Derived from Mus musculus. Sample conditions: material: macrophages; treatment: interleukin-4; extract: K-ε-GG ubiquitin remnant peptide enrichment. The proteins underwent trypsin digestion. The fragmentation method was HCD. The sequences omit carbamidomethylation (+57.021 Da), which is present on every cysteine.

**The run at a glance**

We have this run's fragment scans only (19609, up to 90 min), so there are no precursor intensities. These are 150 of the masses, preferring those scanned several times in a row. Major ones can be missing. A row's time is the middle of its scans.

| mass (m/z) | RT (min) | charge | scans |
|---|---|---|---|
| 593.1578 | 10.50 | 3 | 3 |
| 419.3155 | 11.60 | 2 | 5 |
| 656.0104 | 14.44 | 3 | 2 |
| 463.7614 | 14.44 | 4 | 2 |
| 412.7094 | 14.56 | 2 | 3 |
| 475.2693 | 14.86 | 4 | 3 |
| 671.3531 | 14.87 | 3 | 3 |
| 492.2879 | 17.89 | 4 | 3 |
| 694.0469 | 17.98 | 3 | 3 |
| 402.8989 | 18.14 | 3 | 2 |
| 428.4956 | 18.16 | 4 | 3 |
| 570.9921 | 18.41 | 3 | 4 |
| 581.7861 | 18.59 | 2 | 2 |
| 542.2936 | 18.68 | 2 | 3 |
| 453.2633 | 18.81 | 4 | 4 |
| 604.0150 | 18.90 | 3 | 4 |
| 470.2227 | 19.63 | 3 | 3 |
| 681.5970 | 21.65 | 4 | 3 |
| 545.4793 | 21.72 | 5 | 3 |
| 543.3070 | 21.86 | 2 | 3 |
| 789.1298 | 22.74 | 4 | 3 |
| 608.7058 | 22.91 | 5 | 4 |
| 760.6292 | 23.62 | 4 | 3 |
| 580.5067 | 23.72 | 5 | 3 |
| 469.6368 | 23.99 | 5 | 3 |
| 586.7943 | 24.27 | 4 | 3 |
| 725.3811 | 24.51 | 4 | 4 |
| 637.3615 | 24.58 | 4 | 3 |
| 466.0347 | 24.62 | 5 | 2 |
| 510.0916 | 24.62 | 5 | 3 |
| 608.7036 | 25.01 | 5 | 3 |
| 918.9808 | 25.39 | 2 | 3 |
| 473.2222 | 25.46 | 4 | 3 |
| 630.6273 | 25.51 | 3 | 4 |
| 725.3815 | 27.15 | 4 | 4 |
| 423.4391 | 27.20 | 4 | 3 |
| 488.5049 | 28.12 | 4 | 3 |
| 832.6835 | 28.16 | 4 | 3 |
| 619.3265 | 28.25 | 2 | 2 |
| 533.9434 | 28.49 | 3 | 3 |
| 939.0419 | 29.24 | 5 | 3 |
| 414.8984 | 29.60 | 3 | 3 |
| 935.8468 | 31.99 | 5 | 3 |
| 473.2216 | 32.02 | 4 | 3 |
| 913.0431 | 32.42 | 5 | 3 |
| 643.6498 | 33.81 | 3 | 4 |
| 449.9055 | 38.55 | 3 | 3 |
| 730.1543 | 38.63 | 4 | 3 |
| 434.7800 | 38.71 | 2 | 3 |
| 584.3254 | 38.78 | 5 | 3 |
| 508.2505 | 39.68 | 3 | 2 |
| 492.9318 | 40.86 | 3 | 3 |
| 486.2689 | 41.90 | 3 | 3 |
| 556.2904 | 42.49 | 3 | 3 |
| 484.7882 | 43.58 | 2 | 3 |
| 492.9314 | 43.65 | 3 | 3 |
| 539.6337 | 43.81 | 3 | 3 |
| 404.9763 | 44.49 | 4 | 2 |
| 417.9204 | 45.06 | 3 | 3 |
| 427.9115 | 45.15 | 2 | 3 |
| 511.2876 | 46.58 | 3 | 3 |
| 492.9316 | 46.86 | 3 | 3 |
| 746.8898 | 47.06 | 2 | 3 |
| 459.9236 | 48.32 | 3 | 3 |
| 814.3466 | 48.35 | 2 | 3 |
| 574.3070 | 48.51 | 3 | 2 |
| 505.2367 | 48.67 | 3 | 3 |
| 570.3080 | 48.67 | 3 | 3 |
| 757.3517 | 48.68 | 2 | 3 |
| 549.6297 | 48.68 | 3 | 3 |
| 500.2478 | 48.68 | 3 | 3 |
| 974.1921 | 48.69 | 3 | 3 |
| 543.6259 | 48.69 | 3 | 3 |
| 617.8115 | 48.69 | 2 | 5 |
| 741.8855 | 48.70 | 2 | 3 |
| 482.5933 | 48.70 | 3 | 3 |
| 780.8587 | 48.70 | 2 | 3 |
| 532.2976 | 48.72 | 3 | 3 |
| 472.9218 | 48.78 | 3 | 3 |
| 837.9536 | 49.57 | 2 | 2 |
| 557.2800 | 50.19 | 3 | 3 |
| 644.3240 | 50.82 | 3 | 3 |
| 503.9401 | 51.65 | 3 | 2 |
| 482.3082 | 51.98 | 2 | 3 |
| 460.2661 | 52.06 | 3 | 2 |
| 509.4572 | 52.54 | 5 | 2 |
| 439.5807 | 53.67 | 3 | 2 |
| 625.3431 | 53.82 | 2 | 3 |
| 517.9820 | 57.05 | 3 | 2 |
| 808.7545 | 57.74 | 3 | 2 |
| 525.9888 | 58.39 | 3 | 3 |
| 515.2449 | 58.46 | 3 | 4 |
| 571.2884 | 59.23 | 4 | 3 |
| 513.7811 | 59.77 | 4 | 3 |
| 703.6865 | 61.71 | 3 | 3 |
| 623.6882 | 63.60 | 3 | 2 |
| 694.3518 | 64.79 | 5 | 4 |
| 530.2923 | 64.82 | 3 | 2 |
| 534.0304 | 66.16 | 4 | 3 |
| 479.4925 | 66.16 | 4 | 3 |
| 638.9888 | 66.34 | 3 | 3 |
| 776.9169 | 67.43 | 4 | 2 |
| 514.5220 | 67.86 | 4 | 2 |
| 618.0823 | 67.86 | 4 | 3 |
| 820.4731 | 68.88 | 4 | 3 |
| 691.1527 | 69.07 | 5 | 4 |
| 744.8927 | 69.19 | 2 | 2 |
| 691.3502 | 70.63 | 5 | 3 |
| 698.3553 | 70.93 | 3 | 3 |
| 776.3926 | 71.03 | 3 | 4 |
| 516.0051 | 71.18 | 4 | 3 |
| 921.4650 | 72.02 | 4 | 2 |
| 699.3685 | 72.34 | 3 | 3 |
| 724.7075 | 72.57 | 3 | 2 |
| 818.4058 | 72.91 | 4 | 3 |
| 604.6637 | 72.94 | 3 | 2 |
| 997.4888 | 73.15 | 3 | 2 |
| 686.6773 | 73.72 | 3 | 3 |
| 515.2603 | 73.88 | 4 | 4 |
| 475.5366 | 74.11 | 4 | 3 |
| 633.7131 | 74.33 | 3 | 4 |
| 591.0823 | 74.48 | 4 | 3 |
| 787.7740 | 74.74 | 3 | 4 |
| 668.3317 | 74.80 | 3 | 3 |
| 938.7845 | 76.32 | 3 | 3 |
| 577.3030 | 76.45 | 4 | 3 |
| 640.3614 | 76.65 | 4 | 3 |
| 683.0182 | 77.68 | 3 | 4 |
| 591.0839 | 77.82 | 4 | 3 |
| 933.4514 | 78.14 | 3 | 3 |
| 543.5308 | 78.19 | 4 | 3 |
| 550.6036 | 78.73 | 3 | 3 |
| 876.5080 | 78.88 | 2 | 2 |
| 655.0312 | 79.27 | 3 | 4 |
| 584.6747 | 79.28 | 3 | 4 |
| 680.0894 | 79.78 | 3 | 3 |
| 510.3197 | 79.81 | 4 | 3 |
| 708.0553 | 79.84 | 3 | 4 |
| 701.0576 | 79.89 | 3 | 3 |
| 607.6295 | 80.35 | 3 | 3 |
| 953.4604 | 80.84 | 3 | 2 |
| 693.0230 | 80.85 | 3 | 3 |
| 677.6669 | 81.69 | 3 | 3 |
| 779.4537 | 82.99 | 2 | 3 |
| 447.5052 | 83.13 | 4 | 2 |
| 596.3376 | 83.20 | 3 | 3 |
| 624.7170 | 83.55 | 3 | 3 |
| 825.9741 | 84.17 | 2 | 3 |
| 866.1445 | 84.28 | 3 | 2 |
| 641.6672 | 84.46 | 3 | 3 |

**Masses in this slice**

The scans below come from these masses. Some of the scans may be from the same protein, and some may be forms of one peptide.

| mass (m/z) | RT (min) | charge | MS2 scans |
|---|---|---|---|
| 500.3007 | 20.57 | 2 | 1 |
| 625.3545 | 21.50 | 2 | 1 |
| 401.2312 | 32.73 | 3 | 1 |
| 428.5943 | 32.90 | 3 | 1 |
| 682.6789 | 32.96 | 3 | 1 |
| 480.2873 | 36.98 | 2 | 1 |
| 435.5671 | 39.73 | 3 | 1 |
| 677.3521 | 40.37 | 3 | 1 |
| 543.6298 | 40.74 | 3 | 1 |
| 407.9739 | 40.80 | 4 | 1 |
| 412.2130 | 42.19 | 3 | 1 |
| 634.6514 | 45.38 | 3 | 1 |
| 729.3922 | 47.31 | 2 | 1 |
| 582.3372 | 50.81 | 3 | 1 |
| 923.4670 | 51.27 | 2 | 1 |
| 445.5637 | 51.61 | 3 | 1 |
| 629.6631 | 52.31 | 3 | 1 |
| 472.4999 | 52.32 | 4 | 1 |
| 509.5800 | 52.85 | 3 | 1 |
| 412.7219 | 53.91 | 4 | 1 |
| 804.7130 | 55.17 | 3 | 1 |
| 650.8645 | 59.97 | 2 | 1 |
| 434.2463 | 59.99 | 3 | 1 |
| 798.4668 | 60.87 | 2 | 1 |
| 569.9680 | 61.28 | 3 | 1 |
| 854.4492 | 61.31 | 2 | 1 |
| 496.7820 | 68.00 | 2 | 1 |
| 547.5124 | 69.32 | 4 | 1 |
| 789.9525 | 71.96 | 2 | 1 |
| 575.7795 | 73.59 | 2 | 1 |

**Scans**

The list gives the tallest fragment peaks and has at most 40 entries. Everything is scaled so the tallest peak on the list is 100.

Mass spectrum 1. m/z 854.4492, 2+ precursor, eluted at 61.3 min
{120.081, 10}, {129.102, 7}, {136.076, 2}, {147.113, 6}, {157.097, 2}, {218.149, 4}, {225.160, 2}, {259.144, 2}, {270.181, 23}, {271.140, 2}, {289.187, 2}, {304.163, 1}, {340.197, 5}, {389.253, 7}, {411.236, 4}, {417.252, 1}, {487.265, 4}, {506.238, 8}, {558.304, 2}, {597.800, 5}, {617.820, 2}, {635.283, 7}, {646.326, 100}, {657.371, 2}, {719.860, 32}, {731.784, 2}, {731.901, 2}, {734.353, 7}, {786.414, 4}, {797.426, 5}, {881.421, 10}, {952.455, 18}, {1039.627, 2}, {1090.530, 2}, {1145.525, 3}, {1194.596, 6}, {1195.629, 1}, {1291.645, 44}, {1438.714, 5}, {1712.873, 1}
Best candidate: VGIFPK[+114.0429]AFVEGCAAK
Confidence: 0.99
Other candidates: none found
From: Neutrophil cytosol factor 2 (Ncf2, O70145)
Annotated peaks: imm F at 120.08, a2+ at 129.10, y1+ at 147.11, b2+ at 157.10, y2+ at 218.15, b3+ at 270.18, y3+ at 289.19, int(PK[+114.0429]) at 340.20, a4+ at 389.25, int(PK[+114.0429]A) at 411.24, b4+ at 417.25, int(FPK[+114.0429]) at 487.27, y5+ at 506.24, int(FPK[+114.0429]A) at 558.30, y10++ at 597.80, y6+ at 635.28, y11++ at 646.33, int(PK[+114.0429]AFV) at 657.37, y12++ at 719.86, y7+ at 734.35, int(PK[+114.0429]AFVE) at 786.41, y8+ at 881.42, y9+ at 952.46, y10+ at 1194.60, y11+ at 1291.65, y12+ at 1438.71

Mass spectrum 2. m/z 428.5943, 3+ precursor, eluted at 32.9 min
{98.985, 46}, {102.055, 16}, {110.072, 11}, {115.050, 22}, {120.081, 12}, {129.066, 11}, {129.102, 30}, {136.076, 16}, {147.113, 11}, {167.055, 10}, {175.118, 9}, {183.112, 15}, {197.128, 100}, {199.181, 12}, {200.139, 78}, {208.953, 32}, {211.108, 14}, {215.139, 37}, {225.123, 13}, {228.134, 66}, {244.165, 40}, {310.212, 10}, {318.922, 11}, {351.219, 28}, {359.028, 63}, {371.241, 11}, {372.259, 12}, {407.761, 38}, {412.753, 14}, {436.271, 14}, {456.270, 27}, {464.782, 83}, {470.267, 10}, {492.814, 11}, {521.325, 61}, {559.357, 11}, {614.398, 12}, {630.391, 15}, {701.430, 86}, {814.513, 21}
Best candidate: ELINISK[+114.0429]KPK
Confidence: 0.98
Other candidates: none found
From: DNA-directed RNA polymerase II subunit RPB1 (Polr2a, P08775)
Annotated peaks: a1+ at 102.06, y1-H2O+ at 129.10, y1+ at 147.11, int(IN-CO) at 200.14, a2+ at 215.14, b2-H2O+ at 225.12, int(IN) at 228.13, y2+ at 244.17, y5++ at 351.22, int(K[+114.0429]K) at 371.24, y3+ at 372.26, y6++ at 407.76, y7-NH3++ at 456.27, y7++ at 464.78, y8++ at 521.33, y4+ at 614.40, y5+ at 701.43, y6+ at 814.51

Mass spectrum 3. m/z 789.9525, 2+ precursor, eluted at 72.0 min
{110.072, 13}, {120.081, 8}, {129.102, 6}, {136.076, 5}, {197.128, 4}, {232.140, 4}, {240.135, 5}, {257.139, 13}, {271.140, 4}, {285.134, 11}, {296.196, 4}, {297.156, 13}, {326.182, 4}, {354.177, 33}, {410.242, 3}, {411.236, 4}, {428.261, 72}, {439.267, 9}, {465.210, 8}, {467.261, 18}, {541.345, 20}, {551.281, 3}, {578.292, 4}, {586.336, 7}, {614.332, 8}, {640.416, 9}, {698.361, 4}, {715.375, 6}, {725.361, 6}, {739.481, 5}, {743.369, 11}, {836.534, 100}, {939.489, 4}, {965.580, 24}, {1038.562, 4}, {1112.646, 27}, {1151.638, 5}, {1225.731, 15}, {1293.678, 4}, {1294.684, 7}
Best candidate: [-17.0265]-QK[+114.0429]LFEPVVIPVGR
Confidence: 0.99
Other candidates: none found
From: Neutrophil cytosol factor 2 (Ncf2, O70145)
Annotated peaks: imm F at 120.08, int(PV) at 197.13, y2+ at 232.14, int(PVV) at 296.20, a2+ at 326.18, b2+ at 354.18, y4-NH3+ at 411.24, y4+ at 428.26, a3+ at 439.27, b3+ at 467.26, y5+ at 541.35, a4+ at 586.34, b4+ at 614.33, y6+ at 640.42, a5+ at 715.38, b5-H2O+ at 725.36, y7+ at 739.48, b5+ at 743.37, y8+ at 836.53, b7+ at 939.49, y9+ at 965.58, b8+ at 1038.56, y10+ at 1112.65, b9+ at 1151.64, y11+ at 1225.73

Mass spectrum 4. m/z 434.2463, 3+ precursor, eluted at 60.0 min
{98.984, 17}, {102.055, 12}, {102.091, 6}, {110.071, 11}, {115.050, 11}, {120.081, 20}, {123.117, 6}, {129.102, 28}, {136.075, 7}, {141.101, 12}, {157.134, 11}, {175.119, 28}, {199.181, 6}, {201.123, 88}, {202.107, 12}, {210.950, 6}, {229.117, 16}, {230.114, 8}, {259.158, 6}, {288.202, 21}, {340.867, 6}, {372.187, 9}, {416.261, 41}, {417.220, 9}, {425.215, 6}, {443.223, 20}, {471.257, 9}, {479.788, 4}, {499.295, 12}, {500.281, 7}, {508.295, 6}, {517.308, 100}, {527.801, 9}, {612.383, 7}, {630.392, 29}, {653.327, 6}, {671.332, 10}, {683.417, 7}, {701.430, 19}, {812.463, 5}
Best candidate: DLK[+114.0429]EALTQLR
Confidence: 0.99
Other candidates: none found
From: Neutrophil cytosol factor 2 (Ncf2, O70145)
Annotated peaks: imm E at 102.06, y1+ at 175.12, a2+ at 201.12, b2+ at 229.12, int(TQ) at 230.11, y4++ at 259.16, y2+ at 288.20, int(K[+114.0429]E) at 372.19, y3+ at 416.26, int(K[+114.0429]EA-H2O) at 425.22, int(K[+114.0429]EA) at 443.22, b3+ at 471.26, y4-H2O+ at 499.30, y4-NH3+ at 500.28, y4+ at 517.31, y8-H2O++ at 527.80, y5-H2O+ at 612.38, y5+ at 630.39, b5-H2O+ at 653.33, b5+ at 671.33, y6-H2O+ at 683.42, y6+ at 701.43, y7-H2O+ at 812.46

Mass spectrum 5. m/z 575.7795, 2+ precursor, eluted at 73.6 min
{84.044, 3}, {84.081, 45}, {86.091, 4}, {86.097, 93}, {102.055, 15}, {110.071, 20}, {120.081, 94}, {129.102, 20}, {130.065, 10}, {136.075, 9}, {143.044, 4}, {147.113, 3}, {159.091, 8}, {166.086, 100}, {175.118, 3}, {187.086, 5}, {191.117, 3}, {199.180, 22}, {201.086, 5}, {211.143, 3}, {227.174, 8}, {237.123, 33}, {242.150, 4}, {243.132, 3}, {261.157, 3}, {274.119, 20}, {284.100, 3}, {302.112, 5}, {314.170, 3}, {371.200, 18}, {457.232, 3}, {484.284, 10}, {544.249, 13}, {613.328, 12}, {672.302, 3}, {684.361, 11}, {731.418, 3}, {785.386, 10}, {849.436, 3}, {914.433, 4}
Best candidate: DWK[+114.0429]GALEAF
Confidence: 0.99
Other candidates: none found
From: Neutrophil cytosol factor 2 (Ncf2, O70145)
Annotated peaks: imm E-H2O at 84.04, imm L/I at 86.10, imm E at 102.06, imm F at 120.08, imm W at 159.09, y1+ at 166.09, int(EA) at 201.09, y2+ at 237.12, int(GAL) at 242.15, int(LE) at 243.13, a2+ at 274.12, b2-H2O+ at 284.10, b2+ at 302.11, int(ALE) at 314.17, int(K[+114.0429]GA) at 371.20, int(K[+114.0429]GAL) at 484.28, b3+ at 544.25, b5+ at 672.30, b6+ at 785.39, y7+ at 849.44, b7+ at 914.43

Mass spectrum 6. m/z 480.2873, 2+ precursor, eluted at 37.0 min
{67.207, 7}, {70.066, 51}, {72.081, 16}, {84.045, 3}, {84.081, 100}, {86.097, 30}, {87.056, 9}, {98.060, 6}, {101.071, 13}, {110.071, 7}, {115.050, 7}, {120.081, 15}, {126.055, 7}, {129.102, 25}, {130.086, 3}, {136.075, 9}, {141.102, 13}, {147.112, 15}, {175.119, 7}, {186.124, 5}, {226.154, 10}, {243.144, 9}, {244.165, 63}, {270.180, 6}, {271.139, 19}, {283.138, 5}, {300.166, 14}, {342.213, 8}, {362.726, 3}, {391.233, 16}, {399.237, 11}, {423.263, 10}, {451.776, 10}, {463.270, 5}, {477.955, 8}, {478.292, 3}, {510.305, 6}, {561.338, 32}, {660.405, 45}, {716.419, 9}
Best candidate: GK[+114.0429]VGIFPK
Confidence: 0.99
Other candidates: none found
From: Neutrophil cytosol factor 2 (Ncf2, O70145)
Annotated peaks: imm P at 70.07, imm V at 72.08, imm K-NH3 at 84.08, imm L/I at 86.10, imm F at 120.08, y1-H2O+ at 129.10, y1-NH3+ at 130.09, y1+ at 147.11, y2-H2O+ at 226.15, y2+ at 244.17, int(VGI) at 270.18, b2-NH3+ at 283.14, b2+ at 300.17, int(K[+114.0429]V) at 342.21, y3+ at 391.23, b3+ at 399.24, y7++ at 451.78, y5+ at 561.34, y6+ at 660.41

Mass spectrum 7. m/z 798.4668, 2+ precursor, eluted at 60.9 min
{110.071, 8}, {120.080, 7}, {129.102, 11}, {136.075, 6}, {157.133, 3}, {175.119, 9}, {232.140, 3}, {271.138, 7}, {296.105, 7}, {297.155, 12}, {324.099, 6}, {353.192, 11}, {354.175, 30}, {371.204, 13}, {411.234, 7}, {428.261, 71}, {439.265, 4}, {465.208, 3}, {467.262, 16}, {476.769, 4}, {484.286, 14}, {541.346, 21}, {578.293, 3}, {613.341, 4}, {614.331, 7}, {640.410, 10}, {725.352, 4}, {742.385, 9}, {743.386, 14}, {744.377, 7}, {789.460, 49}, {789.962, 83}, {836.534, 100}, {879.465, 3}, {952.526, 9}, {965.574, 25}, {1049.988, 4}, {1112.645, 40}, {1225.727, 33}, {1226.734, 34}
Against scan 3, this peptide measures about 17.03 Da heavier. Shared peaks include that scan's y2+, y4+, y5+, y6+, y8+, y9+, y10+ and y11+. Moved by the same mass: that scan's b2+ to 371.20, b3+ to 484.29.
Best candidate: QK[+114.0429]LFEPVVIPVGR
Confidence: 0.99
Other candidates: none found
From: Neutrophil cytosol factor 2 (Ncf2, O70145)
Annotated peaks: imm F at 120.08, y1+ at 175.12, y2+ at 232.14, b2-H2O+ at 353.19, b2-NH3+ at 354.18, b2+ at 371.20, y4-NH3+ at 411.23, y4+ at 428.26, b3-NH3+ at 467.26, b3+ at 484.29, y5+ at 541.35, b4-H2O+ at 613.34, b4-NH3+ at 614.33, y6+ at 640.41, b5-H2O+ at 742.39, p-H2O++ at 789.46, p-H2O++ 13C at 789.96, y8+ at 836.53, y9+ at 965.57, y10+ at 1112.65, y11+ at 1225.73, y11+ 13C at 1226.73

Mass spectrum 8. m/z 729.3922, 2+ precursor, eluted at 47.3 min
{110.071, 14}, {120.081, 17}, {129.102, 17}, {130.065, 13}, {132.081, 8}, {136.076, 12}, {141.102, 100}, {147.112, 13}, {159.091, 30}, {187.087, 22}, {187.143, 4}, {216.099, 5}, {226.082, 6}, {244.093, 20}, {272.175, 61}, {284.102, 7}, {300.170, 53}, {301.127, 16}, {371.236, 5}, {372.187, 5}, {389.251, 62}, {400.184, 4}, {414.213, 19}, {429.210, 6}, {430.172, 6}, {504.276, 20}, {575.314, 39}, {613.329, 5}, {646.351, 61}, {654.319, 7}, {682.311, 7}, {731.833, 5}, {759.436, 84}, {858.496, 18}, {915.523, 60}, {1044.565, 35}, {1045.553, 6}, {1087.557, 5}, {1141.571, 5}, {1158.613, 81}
Best candidate: LWNEGVLAADK[+114.0429]K
Confidence: 0.99
Other candidates: none found
From: Neutrophil cytosol factor 2 (Ncf2, O70145)
Annotated peaks: y1-H2O+ at 129.10, y1+ at 147.11, imm W at 159.09, int(NE-CO) at 216.10, int(NE-H2O) at 226.08, int(NE) at 244.09, a2+ at 272.18, b2+ at 300.17, int(WN) at 301.13, y2+ at 389.25, int(NEGV) at 400.18, b3+ at 414.21, int(ADK[+114.0429]) at 429.21, int(WNE) at 430.17, y3+ at 504.28, y4+ at 575.31, y5+ at 646.35, y6+ at 759.44, y7+ at 858.50, y8+ at 915.52, y9+ at 1044.57, y10+ at 1158.61

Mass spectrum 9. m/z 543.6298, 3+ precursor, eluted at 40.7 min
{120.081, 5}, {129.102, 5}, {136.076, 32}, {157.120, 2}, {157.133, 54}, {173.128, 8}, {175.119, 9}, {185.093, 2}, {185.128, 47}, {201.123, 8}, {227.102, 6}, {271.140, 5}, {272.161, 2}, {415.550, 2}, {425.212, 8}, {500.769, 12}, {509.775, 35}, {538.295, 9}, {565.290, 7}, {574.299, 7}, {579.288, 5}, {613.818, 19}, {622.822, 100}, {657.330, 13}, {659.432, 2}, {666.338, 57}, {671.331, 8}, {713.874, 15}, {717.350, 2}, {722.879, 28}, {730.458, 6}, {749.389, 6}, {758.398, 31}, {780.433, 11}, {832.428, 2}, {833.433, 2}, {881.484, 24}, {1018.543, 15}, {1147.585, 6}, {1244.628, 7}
Best candidate: LALSPEHTK[+114.0429]LSYR
Confidence: 0.99
Other candidates: none found
From: Neutrophil cytosol factor 2 (Ncf2, O70145)
Annotated peaks: imm Y at 136.08, a2+ at 157.13, int(LS-CO) at 173.13, y1+ at 175.12, int(SP) at 185.09, b2+ at 185.13, int(LS) at 201.12, int(PE) at 227.10, int(ALS) at 272.16, y3+ at 425.21, y7-H2O++ at 500.77, y7++ at 509.78, y4+ at 538.30, y8-H2O++ at 565.29, y8++ at 574.30, y9-H2O++ at 613.82, y9++ at 622.82, y10-H2O++ at 657.33, y10++ at 666.34, y11-H2O++ at 713.87, y11++ at 722.88, y12-H2O++ at 749.39, y12++ at 758.40, y5+ at 780.43, y6+ at 881.48, y7+ at 1018.54, y8+ at 1147.59, y9+ at 1244.63

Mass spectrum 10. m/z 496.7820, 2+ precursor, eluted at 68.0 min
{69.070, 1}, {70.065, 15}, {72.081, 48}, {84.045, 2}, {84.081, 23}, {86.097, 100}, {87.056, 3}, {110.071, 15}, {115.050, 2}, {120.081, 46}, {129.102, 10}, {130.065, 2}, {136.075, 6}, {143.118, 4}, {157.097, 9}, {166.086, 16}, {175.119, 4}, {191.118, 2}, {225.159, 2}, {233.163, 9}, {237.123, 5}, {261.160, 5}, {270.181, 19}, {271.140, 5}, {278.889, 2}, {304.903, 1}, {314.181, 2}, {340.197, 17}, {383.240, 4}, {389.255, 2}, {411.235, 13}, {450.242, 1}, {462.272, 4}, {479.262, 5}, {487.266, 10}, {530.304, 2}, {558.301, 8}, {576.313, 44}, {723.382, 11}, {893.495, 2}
Against scan 1, this peptide measures about 715.33 Da lighter. Recurring here: scan 1's b2+ and b3+. Shifted by that mass: that scan's y8+ to 166.09 (y1+ here), y9+ to 237.12 (y2+ here), y10+ to 479.26 (y3+ here), y11+ to 576.31 (y4+ here), y12+ to 723.38 (y5+ here).
Best candidate: VGIFPK[+114.0429]AF
Confidence: 0.99
Other candidates: none found
From: Neutrophil cytosol factor 2 (Ncf2, O70145)
Annotated peaks: imm P at 70.07, imm V at 72.08, imm L/I at 86.10, imm F at 120.08, a2+ at 129.10, b2+ at 157.10, y1+ at 166.09, int(IF-CO) at 233.16, y2+ at 237.12, int(IF) at 261.16, b3+ at 270.18, int(K[+114.0429]A) at 314.18, int(PK[+114.0429]) at 340.20, int(PK[+114.0429]A) at 411.24, y3+ at 479.26, int(FPK[+114.0429]) at 487.27, y4-H2O+ at 558.30, y4+ at 576.31, y5+ at 723.38, y7+ at 893.50

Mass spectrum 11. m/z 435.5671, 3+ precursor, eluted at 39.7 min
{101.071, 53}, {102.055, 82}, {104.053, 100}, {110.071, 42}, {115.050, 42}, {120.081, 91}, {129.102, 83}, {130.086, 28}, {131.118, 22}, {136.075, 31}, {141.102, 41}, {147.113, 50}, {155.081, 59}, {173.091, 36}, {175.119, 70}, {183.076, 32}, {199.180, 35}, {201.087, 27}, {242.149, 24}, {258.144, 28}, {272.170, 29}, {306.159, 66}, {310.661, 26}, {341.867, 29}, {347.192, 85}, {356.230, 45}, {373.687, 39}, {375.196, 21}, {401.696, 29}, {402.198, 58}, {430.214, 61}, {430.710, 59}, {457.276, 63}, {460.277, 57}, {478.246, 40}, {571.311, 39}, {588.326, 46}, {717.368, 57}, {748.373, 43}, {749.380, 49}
Best candidate: K[+114.0429]LTMEQIAEK
Confidence: 0.99
Other candidates: none found
From: DNA-directed RNA polymerase II subunit RPB1 (Polr2a, P08775)
Annotated peaks: imm Q at 101.07, imm E at 102.06, imm M at 104.05, y1-H2O+ at 129.10, y1-NH3+ at 130.09, y1+ at 147.11, y2-H2O+ at 258.14, y3+ at 347.19, b2+ at 356.23, b3+ at 457.28, y4+ at 460.28, y5-NH3+ at 571.31, b4+ at 588.33, b5+ at 717.37

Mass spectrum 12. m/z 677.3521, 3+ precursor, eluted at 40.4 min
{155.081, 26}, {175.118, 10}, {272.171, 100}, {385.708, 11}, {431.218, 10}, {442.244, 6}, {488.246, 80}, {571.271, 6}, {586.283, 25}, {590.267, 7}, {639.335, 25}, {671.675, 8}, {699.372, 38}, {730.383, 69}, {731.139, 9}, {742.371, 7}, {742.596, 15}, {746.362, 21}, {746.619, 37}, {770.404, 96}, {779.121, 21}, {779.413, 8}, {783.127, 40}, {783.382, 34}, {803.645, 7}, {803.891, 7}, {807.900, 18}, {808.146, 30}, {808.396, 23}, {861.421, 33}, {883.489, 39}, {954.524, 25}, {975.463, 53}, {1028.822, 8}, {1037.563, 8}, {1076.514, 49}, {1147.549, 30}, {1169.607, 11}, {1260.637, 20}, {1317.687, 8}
Best candidate: KAEEQLALATNMK[+114.0429]SEPR
Confidence: 0.99
Other candidates: none found
From: Neutrophil cytosol factor 2 (Ncf2, O70145)
Annotated peaks: y1+ at 175.12, y2+ at 272.17, b7++ at 385.71, y6++ at 431.22, b8++ at 442.24, y4+ at 488.25, b5+ at 586.28, p-NH3+++ at 671.68, b6+ at 699.37, y5+ at 730.38, b7+ at 770.40, y6+ at 861.42, b8+ at 883.49, b9+ at 954.52, y7+ at 975.46, b10-H2O+ at 1037.56, y8+ at 1076.51, y9+ at 1147.55, b11+ at 1169.61, y10+ at 1260.64

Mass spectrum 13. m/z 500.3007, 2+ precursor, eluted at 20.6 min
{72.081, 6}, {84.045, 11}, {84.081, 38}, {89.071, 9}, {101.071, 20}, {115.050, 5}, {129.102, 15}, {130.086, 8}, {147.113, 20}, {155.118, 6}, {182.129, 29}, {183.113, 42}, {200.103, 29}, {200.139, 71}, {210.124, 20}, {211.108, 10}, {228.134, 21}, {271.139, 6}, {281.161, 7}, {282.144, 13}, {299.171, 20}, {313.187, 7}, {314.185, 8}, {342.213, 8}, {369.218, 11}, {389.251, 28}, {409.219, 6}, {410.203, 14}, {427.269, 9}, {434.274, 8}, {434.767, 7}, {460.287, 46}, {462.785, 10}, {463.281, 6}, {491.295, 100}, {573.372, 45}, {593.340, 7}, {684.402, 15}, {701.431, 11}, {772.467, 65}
Best candidate: QVAQLAK[+114.0429]K
Confidence: 0.99
Other candidates: none found
From: Neutrophil cytosol factor 2 (Ncf2, O70145)
Annotated peaks: imm V at 72.08, imm Q-NH3 at 84.05, imm K-NH3 at 84.08, a1+ at 101.07, y1-H2O+ at 129.10, y1-NH3+ at 130.09, y1+ at 147.11, int(AQ) at 200.10, a2+ at 200.14, b2-H2O+ at 210.12, b2-NH3+ at 211.11, b2+ at 228.13, b3-H2O+ at 281.16, b3-NH3+ at 282.14, b3+ at 299.17, int(AQL) at 313.19, int(AK[+114.0429]) at 314.19, y2+ at 389.25, b4-H2O+ at 409.22, b4-NH3+ at 410.20, int(LAK[+114.0429]) at 427.27, y3+ at 460.29, p-H2O++ at 491.30, y4+ at 573.37, b6-H2O+ at 593.34, y5-NH3+ at 684.40, y5+ at 701.43, y6+ at 772.47

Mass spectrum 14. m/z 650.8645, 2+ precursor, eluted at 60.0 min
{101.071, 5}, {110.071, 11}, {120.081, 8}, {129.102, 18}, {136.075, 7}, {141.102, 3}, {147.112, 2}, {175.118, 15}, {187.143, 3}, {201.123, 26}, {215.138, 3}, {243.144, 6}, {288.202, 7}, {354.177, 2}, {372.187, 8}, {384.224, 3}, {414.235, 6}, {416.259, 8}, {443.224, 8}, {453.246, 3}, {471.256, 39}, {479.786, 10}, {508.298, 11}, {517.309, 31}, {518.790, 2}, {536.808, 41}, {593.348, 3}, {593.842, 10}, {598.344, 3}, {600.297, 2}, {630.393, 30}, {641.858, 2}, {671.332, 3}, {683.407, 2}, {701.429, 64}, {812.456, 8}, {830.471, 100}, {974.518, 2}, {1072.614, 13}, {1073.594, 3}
The same neutral mass as scan 4, at another charge and at about the same time. Shared peaks include scan 4's b3+, b5+, y1+, y2+, y3+, y4+, y5+ and y6+.
Best candidate: DLK[+114.0429]EALTQLR
Confidence: 0.99
Other candidates: none found
From: Neutrophil cytosol factor 2 (Ncf2, O70145)
Annotated peaks: imm Q at 101.07, y1+ at 175.12, int(LT-CO) at 187.14, a2+ at 201.12, int(LT) at 215.14, y2+ at 288.20, int(K[+114.0429]E-H2O) at 354.18, int(K[+114.0429]E) at 372.19, int(ALTQ) at 414.24, y3+ at 416.26, int(K[+114.0429]EA) at 443.22, b3-H2O+ at 453.25, b3+ at 471.26, y4+ at 517.31, y8++ at 536.81, y9++ at 593.35, b4+ at 600.30, y5+ at 630.39, p-H2O++ at 641.86, b5+ at 671.33, y6+ at 701.43, y7-H2O+ at 812.46, y7+ at 830.47, y8+ at 1072.61

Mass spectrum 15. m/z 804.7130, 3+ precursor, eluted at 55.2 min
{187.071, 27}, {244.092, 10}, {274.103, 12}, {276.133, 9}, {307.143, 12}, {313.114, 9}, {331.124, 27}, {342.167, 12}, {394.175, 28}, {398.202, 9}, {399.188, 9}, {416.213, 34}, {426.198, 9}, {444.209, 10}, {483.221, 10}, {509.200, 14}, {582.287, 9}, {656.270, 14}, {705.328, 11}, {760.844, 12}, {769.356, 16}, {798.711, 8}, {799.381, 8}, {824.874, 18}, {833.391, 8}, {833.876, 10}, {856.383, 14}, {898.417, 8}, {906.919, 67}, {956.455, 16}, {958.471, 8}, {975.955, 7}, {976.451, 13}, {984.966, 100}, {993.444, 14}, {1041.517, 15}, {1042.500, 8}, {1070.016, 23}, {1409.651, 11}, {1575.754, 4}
Best candidate: SGEGLGVFQQSSK[+114.0429]HSLFDSCK
Confidence: 0.99
Other candidates: none found
From: Solute carrier family 15 member 4 (Slc15a4, Q91W98)
Annotated peaks: int(GE) at 187.07, int(GEG) at 244.09, b3+ at 274.10, int(FQ) at 276.13, y2+ at 307.14, b4-H2O+ at 313.11, b4+ at 331.12, y3+ at 394.18, a5+ at 416.21, b5-H2O+ at 426.20, b5+ at 444.21, b6-H2O+ at 483.22, y4+ at 509.20, b7-H2O+ at 582.29, y5+ at 656.27, y11++ at 705.33, y12-NH3++ at 760.84, y6+ at 769.36, p-H2O+++ at 798.71, y13-NH3++ at 824.87, y13++ at 833.39, y7+ at 856.38, y14++ at 906.92, y15++ at 956.46, y16-H2O++ at 975.96, y16-NH3++ at 976.45, y16++ at 984.97, y8+ at 993.44, y18++ at 1070.02, y11+ at 1409.65

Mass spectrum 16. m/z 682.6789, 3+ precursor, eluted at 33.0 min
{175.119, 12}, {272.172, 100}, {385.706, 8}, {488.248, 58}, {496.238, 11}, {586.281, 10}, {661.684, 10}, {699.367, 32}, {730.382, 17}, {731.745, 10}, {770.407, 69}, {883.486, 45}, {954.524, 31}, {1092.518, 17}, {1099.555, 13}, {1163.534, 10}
Relative to scan 12, this peptide measures about 15.98 Da heavier. The peaks in common include that scan's b7+, b7++, b8+, b9+, y1+, y2+, y4+ and y5+. Moved by the same mass: that scan's y8+ to 1092.52, y9+ to 1163.53.
Best candidate: KAEEQLALATNM[+15.9949]K[+114.0429]SEPR
Confidence: 0.99
Other candidates: none found
From: Neutrophil cytosol factor 2 (Ncf2, O70145)
Annotated peaks: y1+ at 175.12, y2+ at 272.17, b7++ at 385.71, y4+ at 488.25, y7++ at 496.24, b5+ at 586.28, b6+ at 699.37, y5+ at 730.38, b7+ at 770.41, b8+ at 883.49, b9+ at 954.52, y8+ at 1092.52, y9-CH4SO+ at 1099.56, y9+ at 1163.53

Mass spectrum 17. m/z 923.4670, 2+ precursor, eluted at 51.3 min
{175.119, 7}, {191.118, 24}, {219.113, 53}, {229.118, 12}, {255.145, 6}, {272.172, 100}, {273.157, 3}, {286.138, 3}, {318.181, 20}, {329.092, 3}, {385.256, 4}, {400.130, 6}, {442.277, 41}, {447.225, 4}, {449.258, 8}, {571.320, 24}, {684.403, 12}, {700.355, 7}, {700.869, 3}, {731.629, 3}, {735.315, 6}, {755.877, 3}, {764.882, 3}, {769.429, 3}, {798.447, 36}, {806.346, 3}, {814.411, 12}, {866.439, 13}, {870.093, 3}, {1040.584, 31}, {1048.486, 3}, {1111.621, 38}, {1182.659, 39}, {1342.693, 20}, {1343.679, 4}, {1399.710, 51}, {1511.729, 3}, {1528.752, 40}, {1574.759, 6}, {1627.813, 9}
Best candidate: AFVEGCAAK[+114.0429]NLEGIPR
Confidence: 0.99
Other candidates: none found
From: Neutrophil cytosol factor 2 (Ncf2, O70145)
Annotated peaks: y1+ at 175.12, a2+ at 191.12, b2+ at 219.11, int(VE) at 229.12, y2-NH3+ at 255.15, y2+ at 272.17, int(VEG) at 286.14, b3+ at 318.18, y3+ at 385.26, y4+ at 442.28, b4+ at 447.23, y5+ at 571.32, y6+ at 684.40, y12++ at 700.36, b7+ at 735.32, y13-H2O++ at 755.88, y13++ at 764.88, y7+ at 798.45, b8+ at 806.35, y14++ at 814.41, y8+ at 1040.58, b9+ at 1048.49, y9+ at 1111.62, y10+ at 1182.66, y11+ at 1342.69, y12+ at 1399.71, y13-NH3+ at 1511.73, y13+ at 1528.75, b14+ at 1574.76, y14+ at 1627.81

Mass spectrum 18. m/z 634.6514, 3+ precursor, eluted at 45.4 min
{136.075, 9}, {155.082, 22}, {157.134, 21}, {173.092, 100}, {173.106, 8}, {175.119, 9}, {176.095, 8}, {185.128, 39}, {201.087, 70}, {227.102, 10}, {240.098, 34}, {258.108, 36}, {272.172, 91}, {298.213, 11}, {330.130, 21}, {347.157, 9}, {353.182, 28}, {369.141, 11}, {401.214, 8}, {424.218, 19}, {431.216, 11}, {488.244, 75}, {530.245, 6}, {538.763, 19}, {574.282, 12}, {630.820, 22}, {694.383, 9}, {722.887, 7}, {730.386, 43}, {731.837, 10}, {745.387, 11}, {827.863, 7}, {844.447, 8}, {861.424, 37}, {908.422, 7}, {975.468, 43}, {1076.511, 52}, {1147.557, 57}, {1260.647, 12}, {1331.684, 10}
Compared with scan 12, this peptide measures about 128.10 Da lighter. Recurring here: scan 12's y4+, y5+, y6+, y6++, y7+, y8+, y9+ and y10+.
Best candidate: AEEQLALATNMK[+114.0429]SEPR
Confidence: 0.99
Other candidates: none found
From: Neutrophil cytosol factor 2 (Ncf2, O70145)
Annotated peaks: int(LA-CO) at 157.13, a2+ at 173.09, y1+ at 175.12, int(LA) at 185.13, b2+ at 201.09, int(EP) at 227.10, int(EQ-H2O) at 240.10, int(EQ) at 258.11, y2+ at 272.17, int(LAL) at 298.21, b3+ at 330.13, y3+ at 401.21, y6++ at 431.22, y4+ at 488.24, y8-NH3++ at 530.25, y8++ at 538.76, y9++ at 574.28, y10++ at 630.82, y12++ at 722.89, y5+ at 730.39, y6+ at 861.42, y7+ at 975.47, y8+ at 1076.51, y9+ at 1147.56, y10+ at 1260.65, y11+ at 1331.68

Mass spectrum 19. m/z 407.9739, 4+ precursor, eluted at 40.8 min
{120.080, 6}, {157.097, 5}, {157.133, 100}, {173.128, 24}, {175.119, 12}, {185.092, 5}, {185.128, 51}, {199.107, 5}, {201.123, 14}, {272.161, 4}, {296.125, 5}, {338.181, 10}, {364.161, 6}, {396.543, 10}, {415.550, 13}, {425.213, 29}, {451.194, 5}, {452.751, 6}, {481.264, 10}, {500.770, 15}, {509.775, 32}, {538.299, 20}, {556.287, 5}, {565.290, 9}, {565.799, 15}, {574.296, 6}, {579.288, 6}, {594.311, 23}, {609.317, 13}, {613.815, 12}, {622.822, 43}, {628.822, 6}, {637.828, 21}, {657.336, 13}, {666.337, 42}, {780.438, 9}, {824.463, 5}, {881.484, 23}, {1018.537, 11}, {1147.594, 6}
Same neutral mass as scan 9, in a different charge state and at about the same time. Shared peaks include that scan's y5+, y6+, y7+, y7++, y8+, y8++, y9++ and y10++.
Best candidate: LALSPEHTK[+114.0429]LSYR
Confidence: 0.99
Other candidates: none found
From: Neutrophil cytosol factor 2 (Ncf2, O70145)
Annotated peaks: int(SP-CO) at 157.10, a2+ at 157.13, int(LS-CO) at 173.13, y1+ at 175.12, int(SP) at 185.09, b2+ at 185.13, int(LS) at 201.12, int(ALS) at 272.16, y2+ at 338.18, int(PEH) at 364.16, y9+++ at 415.55, y3+ at 425.21, int(SPEH) at 451.19, y7-H2O++ at 500.77, y7++ at 509.78, y4+ at 538.30, y8-H2O++ at 565.29, y8++ at 574.30, y9-H2O++ at 613.82, y9++ at 622.82, y10-H2O++ at 657.34, y10++ at 666.34, y5+ at 780.44, y6+ at 881.48, y7+ at 1018.54, y8+ at 1147.59

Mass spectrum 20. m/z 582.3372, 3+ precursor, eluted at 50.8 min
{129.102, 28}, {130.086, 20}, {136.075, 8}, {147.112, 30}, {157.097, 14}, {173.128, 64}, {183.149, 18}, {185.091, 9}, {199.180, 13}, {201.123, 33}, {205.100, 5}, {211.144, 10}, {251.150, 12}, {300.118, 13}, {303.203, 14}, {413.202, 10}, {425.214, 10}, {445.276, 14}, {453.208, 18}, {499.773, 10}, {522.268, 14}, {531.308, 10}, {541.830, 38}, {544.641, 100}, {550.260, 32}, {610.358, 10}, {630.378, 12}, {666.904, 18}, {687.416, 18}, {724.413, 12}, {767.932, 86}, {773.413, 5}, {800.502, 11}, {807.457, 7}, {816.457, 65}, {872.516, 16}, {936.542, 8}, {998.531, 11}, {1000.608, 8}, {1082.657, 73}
Best candidate: LPSDLHPIK[+114.0429]VVEGVK
Confidence: 0.99
Other candidates: none found
From: DNA-directed RNA polymerase II subunit RPB1 (Polr2a, P08775)
Annotated peaks: y1-H2O+ at 129.10, y1-NH3+ at 130.09, y1+ at 147.11, int(GV) at 157.10, a2+ at 183.15, int(PS) at 185.09, b2+ at 211.14, int(LH) at 251.15, int(PSD) at 300.12, y3+ at 303.20, b4+ at 413.20, int(SDLH) at 453.21, y5+ at 531.31, y9++ at 541.83, y14+++ at 544.64, int(PSDLH) at 550.26, y10++ at 610.36, y6+ at 630.38, y11++ at 666.90, y12++ at 724.41, y13++ at 767.93, y14-H2O++ at 807.46, y14++ at 816.46, y7+ at 872.52, y9+ at 1082.66

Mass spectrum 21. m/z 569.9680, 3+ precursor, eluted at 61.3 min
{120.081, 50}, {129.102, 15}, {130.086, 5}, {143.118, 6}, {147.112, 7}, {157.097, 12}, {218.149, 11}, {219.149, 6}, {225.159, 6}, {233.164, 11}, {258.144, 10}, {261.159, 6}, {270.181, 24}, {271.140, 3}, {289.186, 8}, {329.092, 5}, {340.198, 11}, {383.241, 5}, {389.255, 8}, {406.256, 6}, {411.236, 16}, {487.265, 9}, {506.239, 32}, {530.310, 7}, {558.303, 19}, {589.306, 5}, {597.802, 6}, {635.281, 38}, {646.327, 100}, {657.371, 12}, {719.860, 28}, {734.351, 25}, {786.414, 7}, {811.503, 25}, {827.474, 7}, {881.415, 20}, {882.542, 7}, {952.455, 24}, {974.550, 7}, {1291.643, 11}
The same neutral mass as scan 1, in a different charge state and at about the same time. The peaks in common include scan 1's y6+, y7+, y8+, y9+, y10++, y11+, y11++ and y12++.
Best candidate: VGIFPK[+114.0429]AFVEGCAAK
Confidence: 0.99
Other candidates: none found
From: Neutrophil cytosol factor 2 (Ncf2, O70145)
Annotated peaks: imm F at 120.08, a2+ at 129.10, y1-NH3+ at 130.09, y1+ at 147.11, b2+ at 157.10, y2+ at 218.15, int(IF-CO) at 233.16, int(IF) at 261.16, b3+ at 270.18, y3+ at 289.19, int(PK[+114.0429]) at 340.20, int(PK[+114.0429]A) at 411.24, int(FPK[+114.0429]) at 487.27, y5+ at 506.24, int(FPK[+114.0429]A) at 558.30, y10++ at 597.80, y6+ at 635.28, y11++ at 646.33, int(PK[+114.0429]AFV) at 657.37, y12++ at 719.86, y7+ at 734.35, int(PK[+114.0429]AFVE) at 786.41, b7+ at 827.47, y8+ at 881.42, y9+ at 952.46, b8+ at 974.55, y11+ at 1291.64

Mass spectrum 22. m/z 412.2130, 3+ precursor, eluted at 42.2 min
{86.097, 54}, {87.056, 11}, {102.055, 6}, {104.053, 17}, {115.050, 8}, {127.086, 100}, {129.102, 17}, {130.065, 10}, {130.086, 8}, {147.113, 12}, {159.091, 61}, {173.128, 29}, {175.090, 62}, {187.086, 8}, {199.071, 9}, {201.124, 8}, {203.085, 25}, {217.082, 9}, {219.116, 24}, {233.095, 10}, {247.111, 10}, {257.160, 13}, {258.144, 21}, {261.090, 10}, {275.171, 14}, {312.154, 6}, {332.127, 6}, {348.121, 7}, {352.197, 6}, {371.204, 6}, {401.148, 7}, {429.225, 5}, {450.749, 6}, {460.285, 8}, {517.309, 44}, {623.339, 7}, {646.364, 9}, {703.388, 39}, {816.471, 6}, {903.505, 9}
Best candidate: AMESIWK[+114.0429]QK
Confidence: 0.99
Other candidates: none found
From: Neutrophil cytosol factor 2 (Ncf2, O70145)
Annotated peaks: imm L/I at 86.10, imm E at 102.06, imm M at 104.05, y1-H2O+ at 129.10, y1-NH3+ at 130.09, y1+ at 147.11, imm W at 159.09, int(SI-CO) at 173.13, a2+ at 175.09, int(ES-H2O) at 199.07, int(SI) at 201.12, b2+ at 203.09, int(ES) at 217.08, int(ME-CO) at 233.10, y2-H2O+ at 257.16, y2-NH3+ at 258.14, int(ME) at 261.09, y2+ at 275.17, b3+ at 332.13, int(MES) at 348.12, y4++ at 352.20, int(K[+114.0429]Q) at 371.20, b4-H2O+ at 401.15, int(WK[+114.0429]) at 429.23, y3+ at 517.31, y4+ at 703.39, y5+ at 816.47, y6+ at 903.51

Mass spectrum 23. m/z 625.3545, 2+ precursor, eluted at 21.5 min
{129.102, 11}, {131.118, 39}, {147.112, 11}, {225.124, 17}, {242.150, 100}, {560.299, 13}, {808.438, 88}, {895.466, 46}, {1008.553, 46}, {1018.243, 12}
Best candidate: LQLSPGHK[+114.0429]QK
Confidence: 0.90
Other candidates: none found
From: Neutrophil cytosol factor 2 (Ncf2, O70145)
Annotated peaks: y1-H2O+ at 129.10, y1+ at 147.11, b2-NH3+ at 225.12, b2+ at 242.15, y9-NH3++ at 560.30, y6+ at 808.44, y7+ at 895.47, y8+ at 1008.55

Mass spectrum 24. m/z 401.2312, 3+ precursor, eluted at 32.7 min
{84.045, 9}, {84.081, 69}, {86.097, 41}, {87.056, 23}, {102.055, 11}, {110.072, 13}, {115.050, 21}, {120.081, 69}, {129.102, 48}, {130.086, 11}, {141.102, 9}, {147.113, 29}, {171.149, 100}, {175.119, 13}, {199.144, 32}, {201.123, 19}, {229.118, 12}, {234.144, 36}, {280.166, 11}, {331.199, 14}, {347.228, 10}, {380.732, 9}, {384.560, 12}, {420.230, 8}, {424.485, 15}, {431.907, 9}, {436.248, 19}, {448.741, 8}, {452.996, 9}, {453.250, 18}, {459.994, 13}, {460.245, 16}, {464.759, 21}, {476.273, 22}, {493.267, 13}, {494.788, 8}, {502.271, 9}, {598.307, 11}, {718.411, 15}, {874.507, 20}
Best candidate: VVEGVK[+114.0429]ELSK
Confidence: 0.99
Other candidates: none found
From: DNA-directed RNA polymerase II subunit RPB1 (Polr2a, P08775)
Annotated peaks: imm E-H2O at 84.05, imm K-NH3 at 84.08, imm L/I at 86.10, imm E at 102.06, y1-H2O+ at 129.10, y1-NH3+ at 130.09, y1+ at 147.11, a2+ at 171.15, b2+ at 199.14, y2+ at 234.14, y3+ at 347.23, y4+ at 476.27, y8-H2O++ at 493.27, y8++ at 502.27, y5+ at 718.41, y7+ at 874.51

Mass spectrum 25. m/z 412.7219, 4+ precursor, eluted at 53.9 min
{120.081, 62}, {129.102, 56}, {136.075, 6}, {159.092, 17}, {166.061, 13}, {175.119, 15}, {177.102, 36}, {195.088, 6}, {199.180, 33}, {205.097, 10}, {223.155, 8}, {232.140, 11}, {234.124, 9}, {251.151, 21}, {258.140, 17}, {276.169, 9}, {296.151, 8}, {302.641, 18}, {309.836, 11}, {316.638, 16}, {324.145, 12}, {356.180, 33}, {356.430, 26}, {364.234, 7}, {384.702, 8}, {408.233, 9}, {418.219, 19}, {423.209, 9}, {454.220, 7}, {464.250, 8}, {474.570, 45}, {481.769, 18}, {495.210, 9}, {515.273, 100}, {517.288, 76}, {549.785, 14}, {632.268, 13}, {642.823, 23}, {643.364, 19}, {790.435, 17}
Best candidate: LLHWNGHFKPWGR
Confidence: 0.99
Other candidates: none found
From: Glycosyltransferase 8 domain-containing protein 1 (Glt8d1, Q6NSU3)
Annotated peaks: imm F at 120.08, imm W at 159.09, y1+ at 175.12, int(GH) at 195.09, a2+ at 199.18, int(LH-CO) at 223.16, y2+ at 232.14, int(LH) at 251.15, y4++ at 258.14, int(FK) at 276.17, int(HW-CO) at 296.15, y7+++ at 309.84, int(HW) at 324.15, y11++++ at 356.18, y11++++ 13C at 356.43, b3+ at 364.23, y3+ at 418.22, y7++ at 464.25, y11+++ at 474.57, int(HWNG) at 495.21, y4+ at 515.27, y9++ at 549.79, y10++ at 642.82, y5+ at 643.36, y6+ at 790.44

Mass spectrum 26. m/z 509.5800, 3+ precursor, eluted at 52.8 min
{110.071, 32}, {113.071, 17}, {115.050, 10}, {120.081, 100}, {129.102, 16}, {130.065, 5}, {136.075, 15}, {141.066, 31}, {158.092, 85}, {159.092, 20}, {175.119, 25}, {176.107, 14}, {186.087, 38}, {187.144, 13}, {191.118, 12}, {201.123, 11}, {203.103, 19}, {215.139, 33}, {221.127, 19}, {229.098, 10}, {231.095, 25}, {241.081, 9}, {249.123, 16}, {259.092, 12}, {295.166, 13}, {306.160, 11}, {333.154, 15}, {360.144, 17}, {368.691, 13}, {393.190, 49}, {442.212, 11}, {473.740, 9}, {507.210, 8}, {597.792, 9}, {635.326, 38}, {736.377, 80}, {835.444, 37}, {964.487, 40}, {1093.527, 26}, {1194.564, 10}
Best candidate: NAFTEEVTK[+114.0429]SMR
Confidence: 0.99
Other candidates: none found
From: Dehydrogenase/reductase SDR family member 7 (Dhrs7, Q9CXR1)
Annotated peaks: imm F at 120.08, a2+ at 158.09, y1+ at 175.12, b2+ at 186.09, int(VT) at 201.12, int(FT-CO) at 221.13, int(EE-H2O) at 241.08, int(FT) at 249.12, int(EE) at 259.09, y2+ at 306.16, b3+ at 333.15, y5++ at 368.69, y3+ at 393.19, y7-H2O++ at 473.74, int(FTEE) at 507.21, y9++ at 597.79, y4+ at 635.33, y5+ at 736.38, y6+ at 835.44, y7+ at 964.49, y8+ at 1093.53, y9+ at 1194.56

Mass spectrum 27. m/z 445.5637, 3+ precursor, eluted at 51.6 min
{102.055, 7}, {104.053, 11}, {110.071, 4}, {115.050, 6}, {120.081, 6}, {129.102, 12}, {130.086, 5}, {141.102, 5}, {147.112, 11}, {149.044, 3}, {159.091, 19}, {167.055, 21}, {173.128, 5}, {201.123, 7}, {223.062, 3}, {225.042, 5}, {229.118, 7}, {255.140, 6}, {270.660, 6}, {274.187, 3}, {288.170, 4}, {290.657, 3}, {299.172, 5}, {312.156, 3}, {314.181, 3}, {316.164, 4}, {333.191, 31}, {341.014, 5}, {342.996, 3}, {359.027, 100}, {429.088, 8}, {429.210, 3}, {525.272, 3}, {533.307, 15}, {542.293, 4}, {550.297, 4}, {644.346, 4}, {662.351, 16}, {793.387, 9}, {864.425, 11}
Best candidate: IDK[+114.0429]AMESIWK
Confidence: 0.99
Other candidates: none found
From: Neutrophil cytosol factor 2 (Ncf2, O70145)
Annotated peaks: imm E at 102.06, imm M at 104.05, y1-H2O+ at 129.10, y1-NH3+ at 130.09, y1+ at 147.11, imm W at 159.09, a2+ at 201.12, b2+ at 229.12, int(K[+114.0429]A) at 314.18, y2-NH3+ at 316.16, y2+ at 333.19, int(DK[+114.0429]A) at 429.21, y4+ at 533.31, b4+ at 542.29, y5+ at 662.35, y6+ at 793.39, y7+ at 864.43

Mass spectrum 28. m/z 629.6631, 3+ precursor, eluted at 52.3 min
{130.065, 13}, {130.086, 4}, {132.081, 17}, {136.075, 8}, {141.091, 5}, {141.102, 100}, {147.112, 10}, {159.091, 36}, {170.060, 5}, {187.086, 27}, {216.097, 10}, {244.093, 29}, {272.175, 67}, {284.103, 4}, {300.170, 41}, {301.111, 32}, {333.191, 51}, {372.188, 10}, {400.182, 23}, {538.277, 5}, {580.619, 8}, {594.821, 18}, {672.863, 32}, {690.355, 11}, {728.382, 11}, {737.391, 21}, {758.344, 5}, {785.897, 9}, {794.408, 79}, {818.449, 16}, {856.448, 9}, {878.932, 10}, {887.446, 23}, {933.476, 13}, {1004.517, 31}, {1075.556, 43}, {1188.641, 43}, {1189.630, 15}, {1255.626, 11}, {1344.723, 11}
Relative to scan 8, the neutral mass is about 429.20 Da heavier. Recurring here: that scan's b2+ and y1+. Shifted by that mass: scan 8's y2+ to 818.45 (y5+ here), y3+ to 933.48 (y6+ here), y4+ to 1004.52 (y7+ here), y5+ to 1075.56 (y8+ here), y6+ to 1188.64 (y9+ here).
Best candidate: LWNEGVLAADKK[+114.0429]DWK
Confidence: 0.95
Other candidates: none found
From: Neutrophil cytosol factor 2 (Ncf2, O70145)
Annotated peaks: y1-NH3+ at 130.09, y1+ at 147.11, imm W at 159.09, y3-NH3++ at 216.10, int(NE) at 244.09, a2+ at 272.18, b2+ at 300.17, int(NEG) at 301.11, y2+ at 333.19, int(NEGV) at 400.18, y8++ at 538.28, y9++ at 594.82, y11++ at 672.86, y4+ at 690.36, y12-H2O++ at 728.38, y12++ at 737.39, y13-NH3++ at 785.90, y13++ at 794.41, y5+ at 818.45, y14-NH3++ at 878.93, y14++ at 887.45, y6+ at 933.48, y7+ at 1004.52, y8+ at 1075.56, y9+ at 1188.64, y11+ at 1344.72

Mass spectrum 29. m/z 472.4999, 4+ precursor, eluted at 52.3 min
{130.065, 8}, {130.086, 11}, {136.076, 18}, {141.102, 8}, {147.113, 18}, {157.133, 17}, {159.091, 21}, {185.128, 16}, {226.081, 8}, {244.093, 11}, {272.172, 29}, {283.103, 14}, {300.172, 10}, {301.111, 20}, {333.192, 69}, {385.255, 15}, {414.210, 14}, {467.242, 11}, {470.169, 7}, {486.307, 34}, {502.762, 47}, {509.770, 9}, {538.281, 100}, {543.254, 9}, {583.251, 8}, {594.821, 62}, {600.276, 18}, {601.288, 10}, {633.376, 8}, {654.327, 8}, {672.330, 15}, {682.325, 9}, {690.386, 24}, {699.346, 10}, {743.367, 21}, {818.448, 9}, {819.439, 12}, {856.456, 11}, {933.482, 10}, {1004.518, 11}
The same neutral mass as scan 28, in a different charge state and at about the same time. The peaks in common include scan 28's b2+, y1+, y2+, y5+, y6+, y7+, y8++ and y9++.
Best candidate: LWNEGVLAADKK[+114.0429]DWK
Confidence: 0.60
Other candidates: LWNEGVLAADK[+114.0429]KDWK [0.40]
From: Neutrophil cytosol factor 2 (Ncf2, O70145)
Annotated peaks, taking the likeliest candidate: y1-NH3+ at 130.09, y1+ at 147.11, int(LA-CO) at 157.13, imm W at 159.09, int(LA) at 185.13, int(NE-H2O) at 226.08, int(NE) at 244.09, a2+ at 272.17, int(NEG-H2O) at 283.10, b2+ at 300.17, int(NEG) at 301.11, y2+ at 333.19, b3+ at 414.21, y6++ at 467.24, y7++ at 502.76, y8++ at 538.28, b4+ at 543.25, b5-NH3+ at 583.25, y9++ at 594.82, b5+ at 600.28, b6-NH3+ at 682.33, b6+ at 699.35, y5+ at 818.45, y6+ at 933.48, y7+ at 1004.52

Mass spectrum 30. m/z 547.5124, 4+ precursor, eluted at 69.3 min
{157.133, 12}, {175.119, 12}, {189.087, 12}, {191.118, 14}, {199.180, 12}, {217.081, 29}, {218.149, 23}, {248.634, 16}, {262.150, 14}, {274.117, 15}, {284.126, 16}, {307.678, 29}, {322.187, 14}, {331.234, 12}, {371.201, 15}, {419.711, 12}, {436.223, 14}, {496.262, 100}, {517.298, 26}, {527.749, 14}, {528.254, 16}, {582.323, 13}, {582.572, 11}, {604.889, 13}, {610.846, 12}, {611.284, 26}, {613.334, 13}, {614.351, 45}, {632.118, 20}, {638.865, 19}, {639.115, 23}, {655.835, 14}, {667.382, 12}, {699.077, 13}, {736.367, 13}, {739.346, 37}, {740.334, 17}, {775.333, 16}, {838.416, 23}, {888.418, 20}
Best candidate: DWK[+114.0429]GALEAFSEVQDPHSR via the M+1 peak
Confidence: 0.90
Other candidates: none found
From: Neutrophil cytosol factor 2 (Ncf2, O70145)
Annotated peaks: y1+ at 175.12, y4++ at 248.63, y2+ at 262.15, a2+ at 274.12, int(K[+114.0429]GA) at 371.20, y7++ at 419.71, y4+ at 496.26, y9++ at 527.75, y9++ 13C at 528.25, y5+ at 611.28, y6+ at 739.35, y7+ at 838.42

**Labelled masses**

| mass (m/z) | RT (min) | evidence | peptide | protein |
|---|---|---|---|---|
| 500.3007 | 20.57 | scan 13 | QVAQLAK[+114.0429]K | Ncf2 |
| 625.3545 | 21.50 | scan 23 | LQLSPGHK[+114.0429]QK | Ncf2 |
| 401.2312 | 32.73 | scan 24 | VVEGVK[+114.0429]ELSK | Polr2a |
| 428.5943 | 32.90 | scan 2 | ELINISK[+114.0429]KPK | Polr2a |
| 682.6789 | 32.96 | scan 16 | KAEEQLALATNM[+15.9949]K[+114.0429]SEPR | Ncf2 |
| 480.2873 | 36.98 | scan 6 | GK[+114.0429]VGIFPK | Ncf2 |
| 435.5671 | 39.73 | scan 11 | K[+114.0429]LTMEQIAEK | Polr2a |
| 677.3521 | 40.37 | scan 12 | KAEEQLALATNMK[+114.0429]SEPR | Ncf2 |
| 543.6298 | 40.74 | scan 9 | LALSPEHTK[+114.0429]LSYR | Ncf2 |
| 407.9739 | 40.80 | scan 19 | LALSPEHTK[+114.0429]LSYR | Ncf2 |
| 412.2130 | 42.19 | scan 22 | AMESIWK[+114.0429]QK | Ncf2 |
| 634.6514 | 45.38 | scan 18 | AEEQLALATNMK[+114.0429]SEPR | Ncf2 |
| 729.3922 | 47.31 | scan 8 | LWNEGVLAADK[+114.0429]K | Ncf2 |
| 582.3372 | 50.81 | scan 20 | LPSDLHPIK[+114.0429]VVEGVK | Polr2a |
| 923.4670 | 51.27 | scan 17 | AFVEGCAAK[+114.0429]NLEGIPR | Ncf2 |
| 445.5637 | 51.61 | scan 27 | IDK[+114.0429]AMESIWK | Ncf2 |
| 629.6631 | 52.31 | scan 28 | LWNEGVLAADKK[+114.0429]DWK | Ncf2 |
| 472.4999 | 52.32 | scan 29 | LWNEGVLAADKK[+114.0429]DWK (site uncertain) | Ncf2 |
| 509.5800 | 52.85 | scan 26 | NAFTEEVTK[+114.0429]SMR | Dhrs7 |
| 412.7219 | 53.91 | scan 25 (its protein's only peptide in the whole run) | LLHWNGHFKPWGR | Glt8d1 (rests on one peptide) |
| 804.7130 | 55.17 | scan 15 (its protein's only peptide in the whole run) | SGEGLGVFQQSSK[+114.0429]HSLFDSCK | Slc15a4 (rests on one peptide) |
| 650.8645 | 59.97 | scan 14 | DLK[+114.0429]EALTQLR | Ncf2 |
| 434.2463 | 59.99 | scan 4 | DLK[+114.0429]EALTQLR | Ncf2 |
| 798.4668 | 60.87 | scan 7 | QK[+114.0429]LFEPVVIPVGR | Ncf2 |
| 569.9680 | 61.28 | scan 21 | VGIFPK[+114.0429]AFVEGCAAK | Ncf2 |
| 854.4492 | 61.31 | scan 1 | VGIFPK[+114.0429]AFVEGCAAK | Ncf2 |
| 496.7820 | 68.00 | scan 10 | VGIFPK[+114.0429]AF | Ncf2 |
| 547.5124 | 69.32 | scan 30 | DWK[+114.0429]GALEAFSEVQDPHSR via the M+1 peak | Ncf2 |
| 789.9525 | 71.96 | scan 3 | [-17.0265]-QK[+114.0429]LFEPVVIPVGR | Ncf2 |
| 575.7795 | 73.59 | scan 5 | DWK[+114.0429]GALEAF | Ncf2 |

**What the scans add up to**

- Scans 1, 3, 4, 5, 6, 7, 8, 9, 10, 12, 13, 14, 16, 17, 18, 19, 21, 22, 23, 27, 28, 29 and 30: 17 peptides of Neutrophil cytosol factor 2 (Ncf2, O70145). These scans cover residues 9-38, 93-102, 139-155, 159-181, 189-196, 329-338, 382-394 and 500-523 of its 525 residues.
- Scans 2, 11, 20 and 24: 4 peptides of DNA-directed RNA polymerase II subunit RPB1 (Polr2a, P08775). These scans cover residues 1000-1018, 1126-1135 and 1225-1234 of its 1970 residues.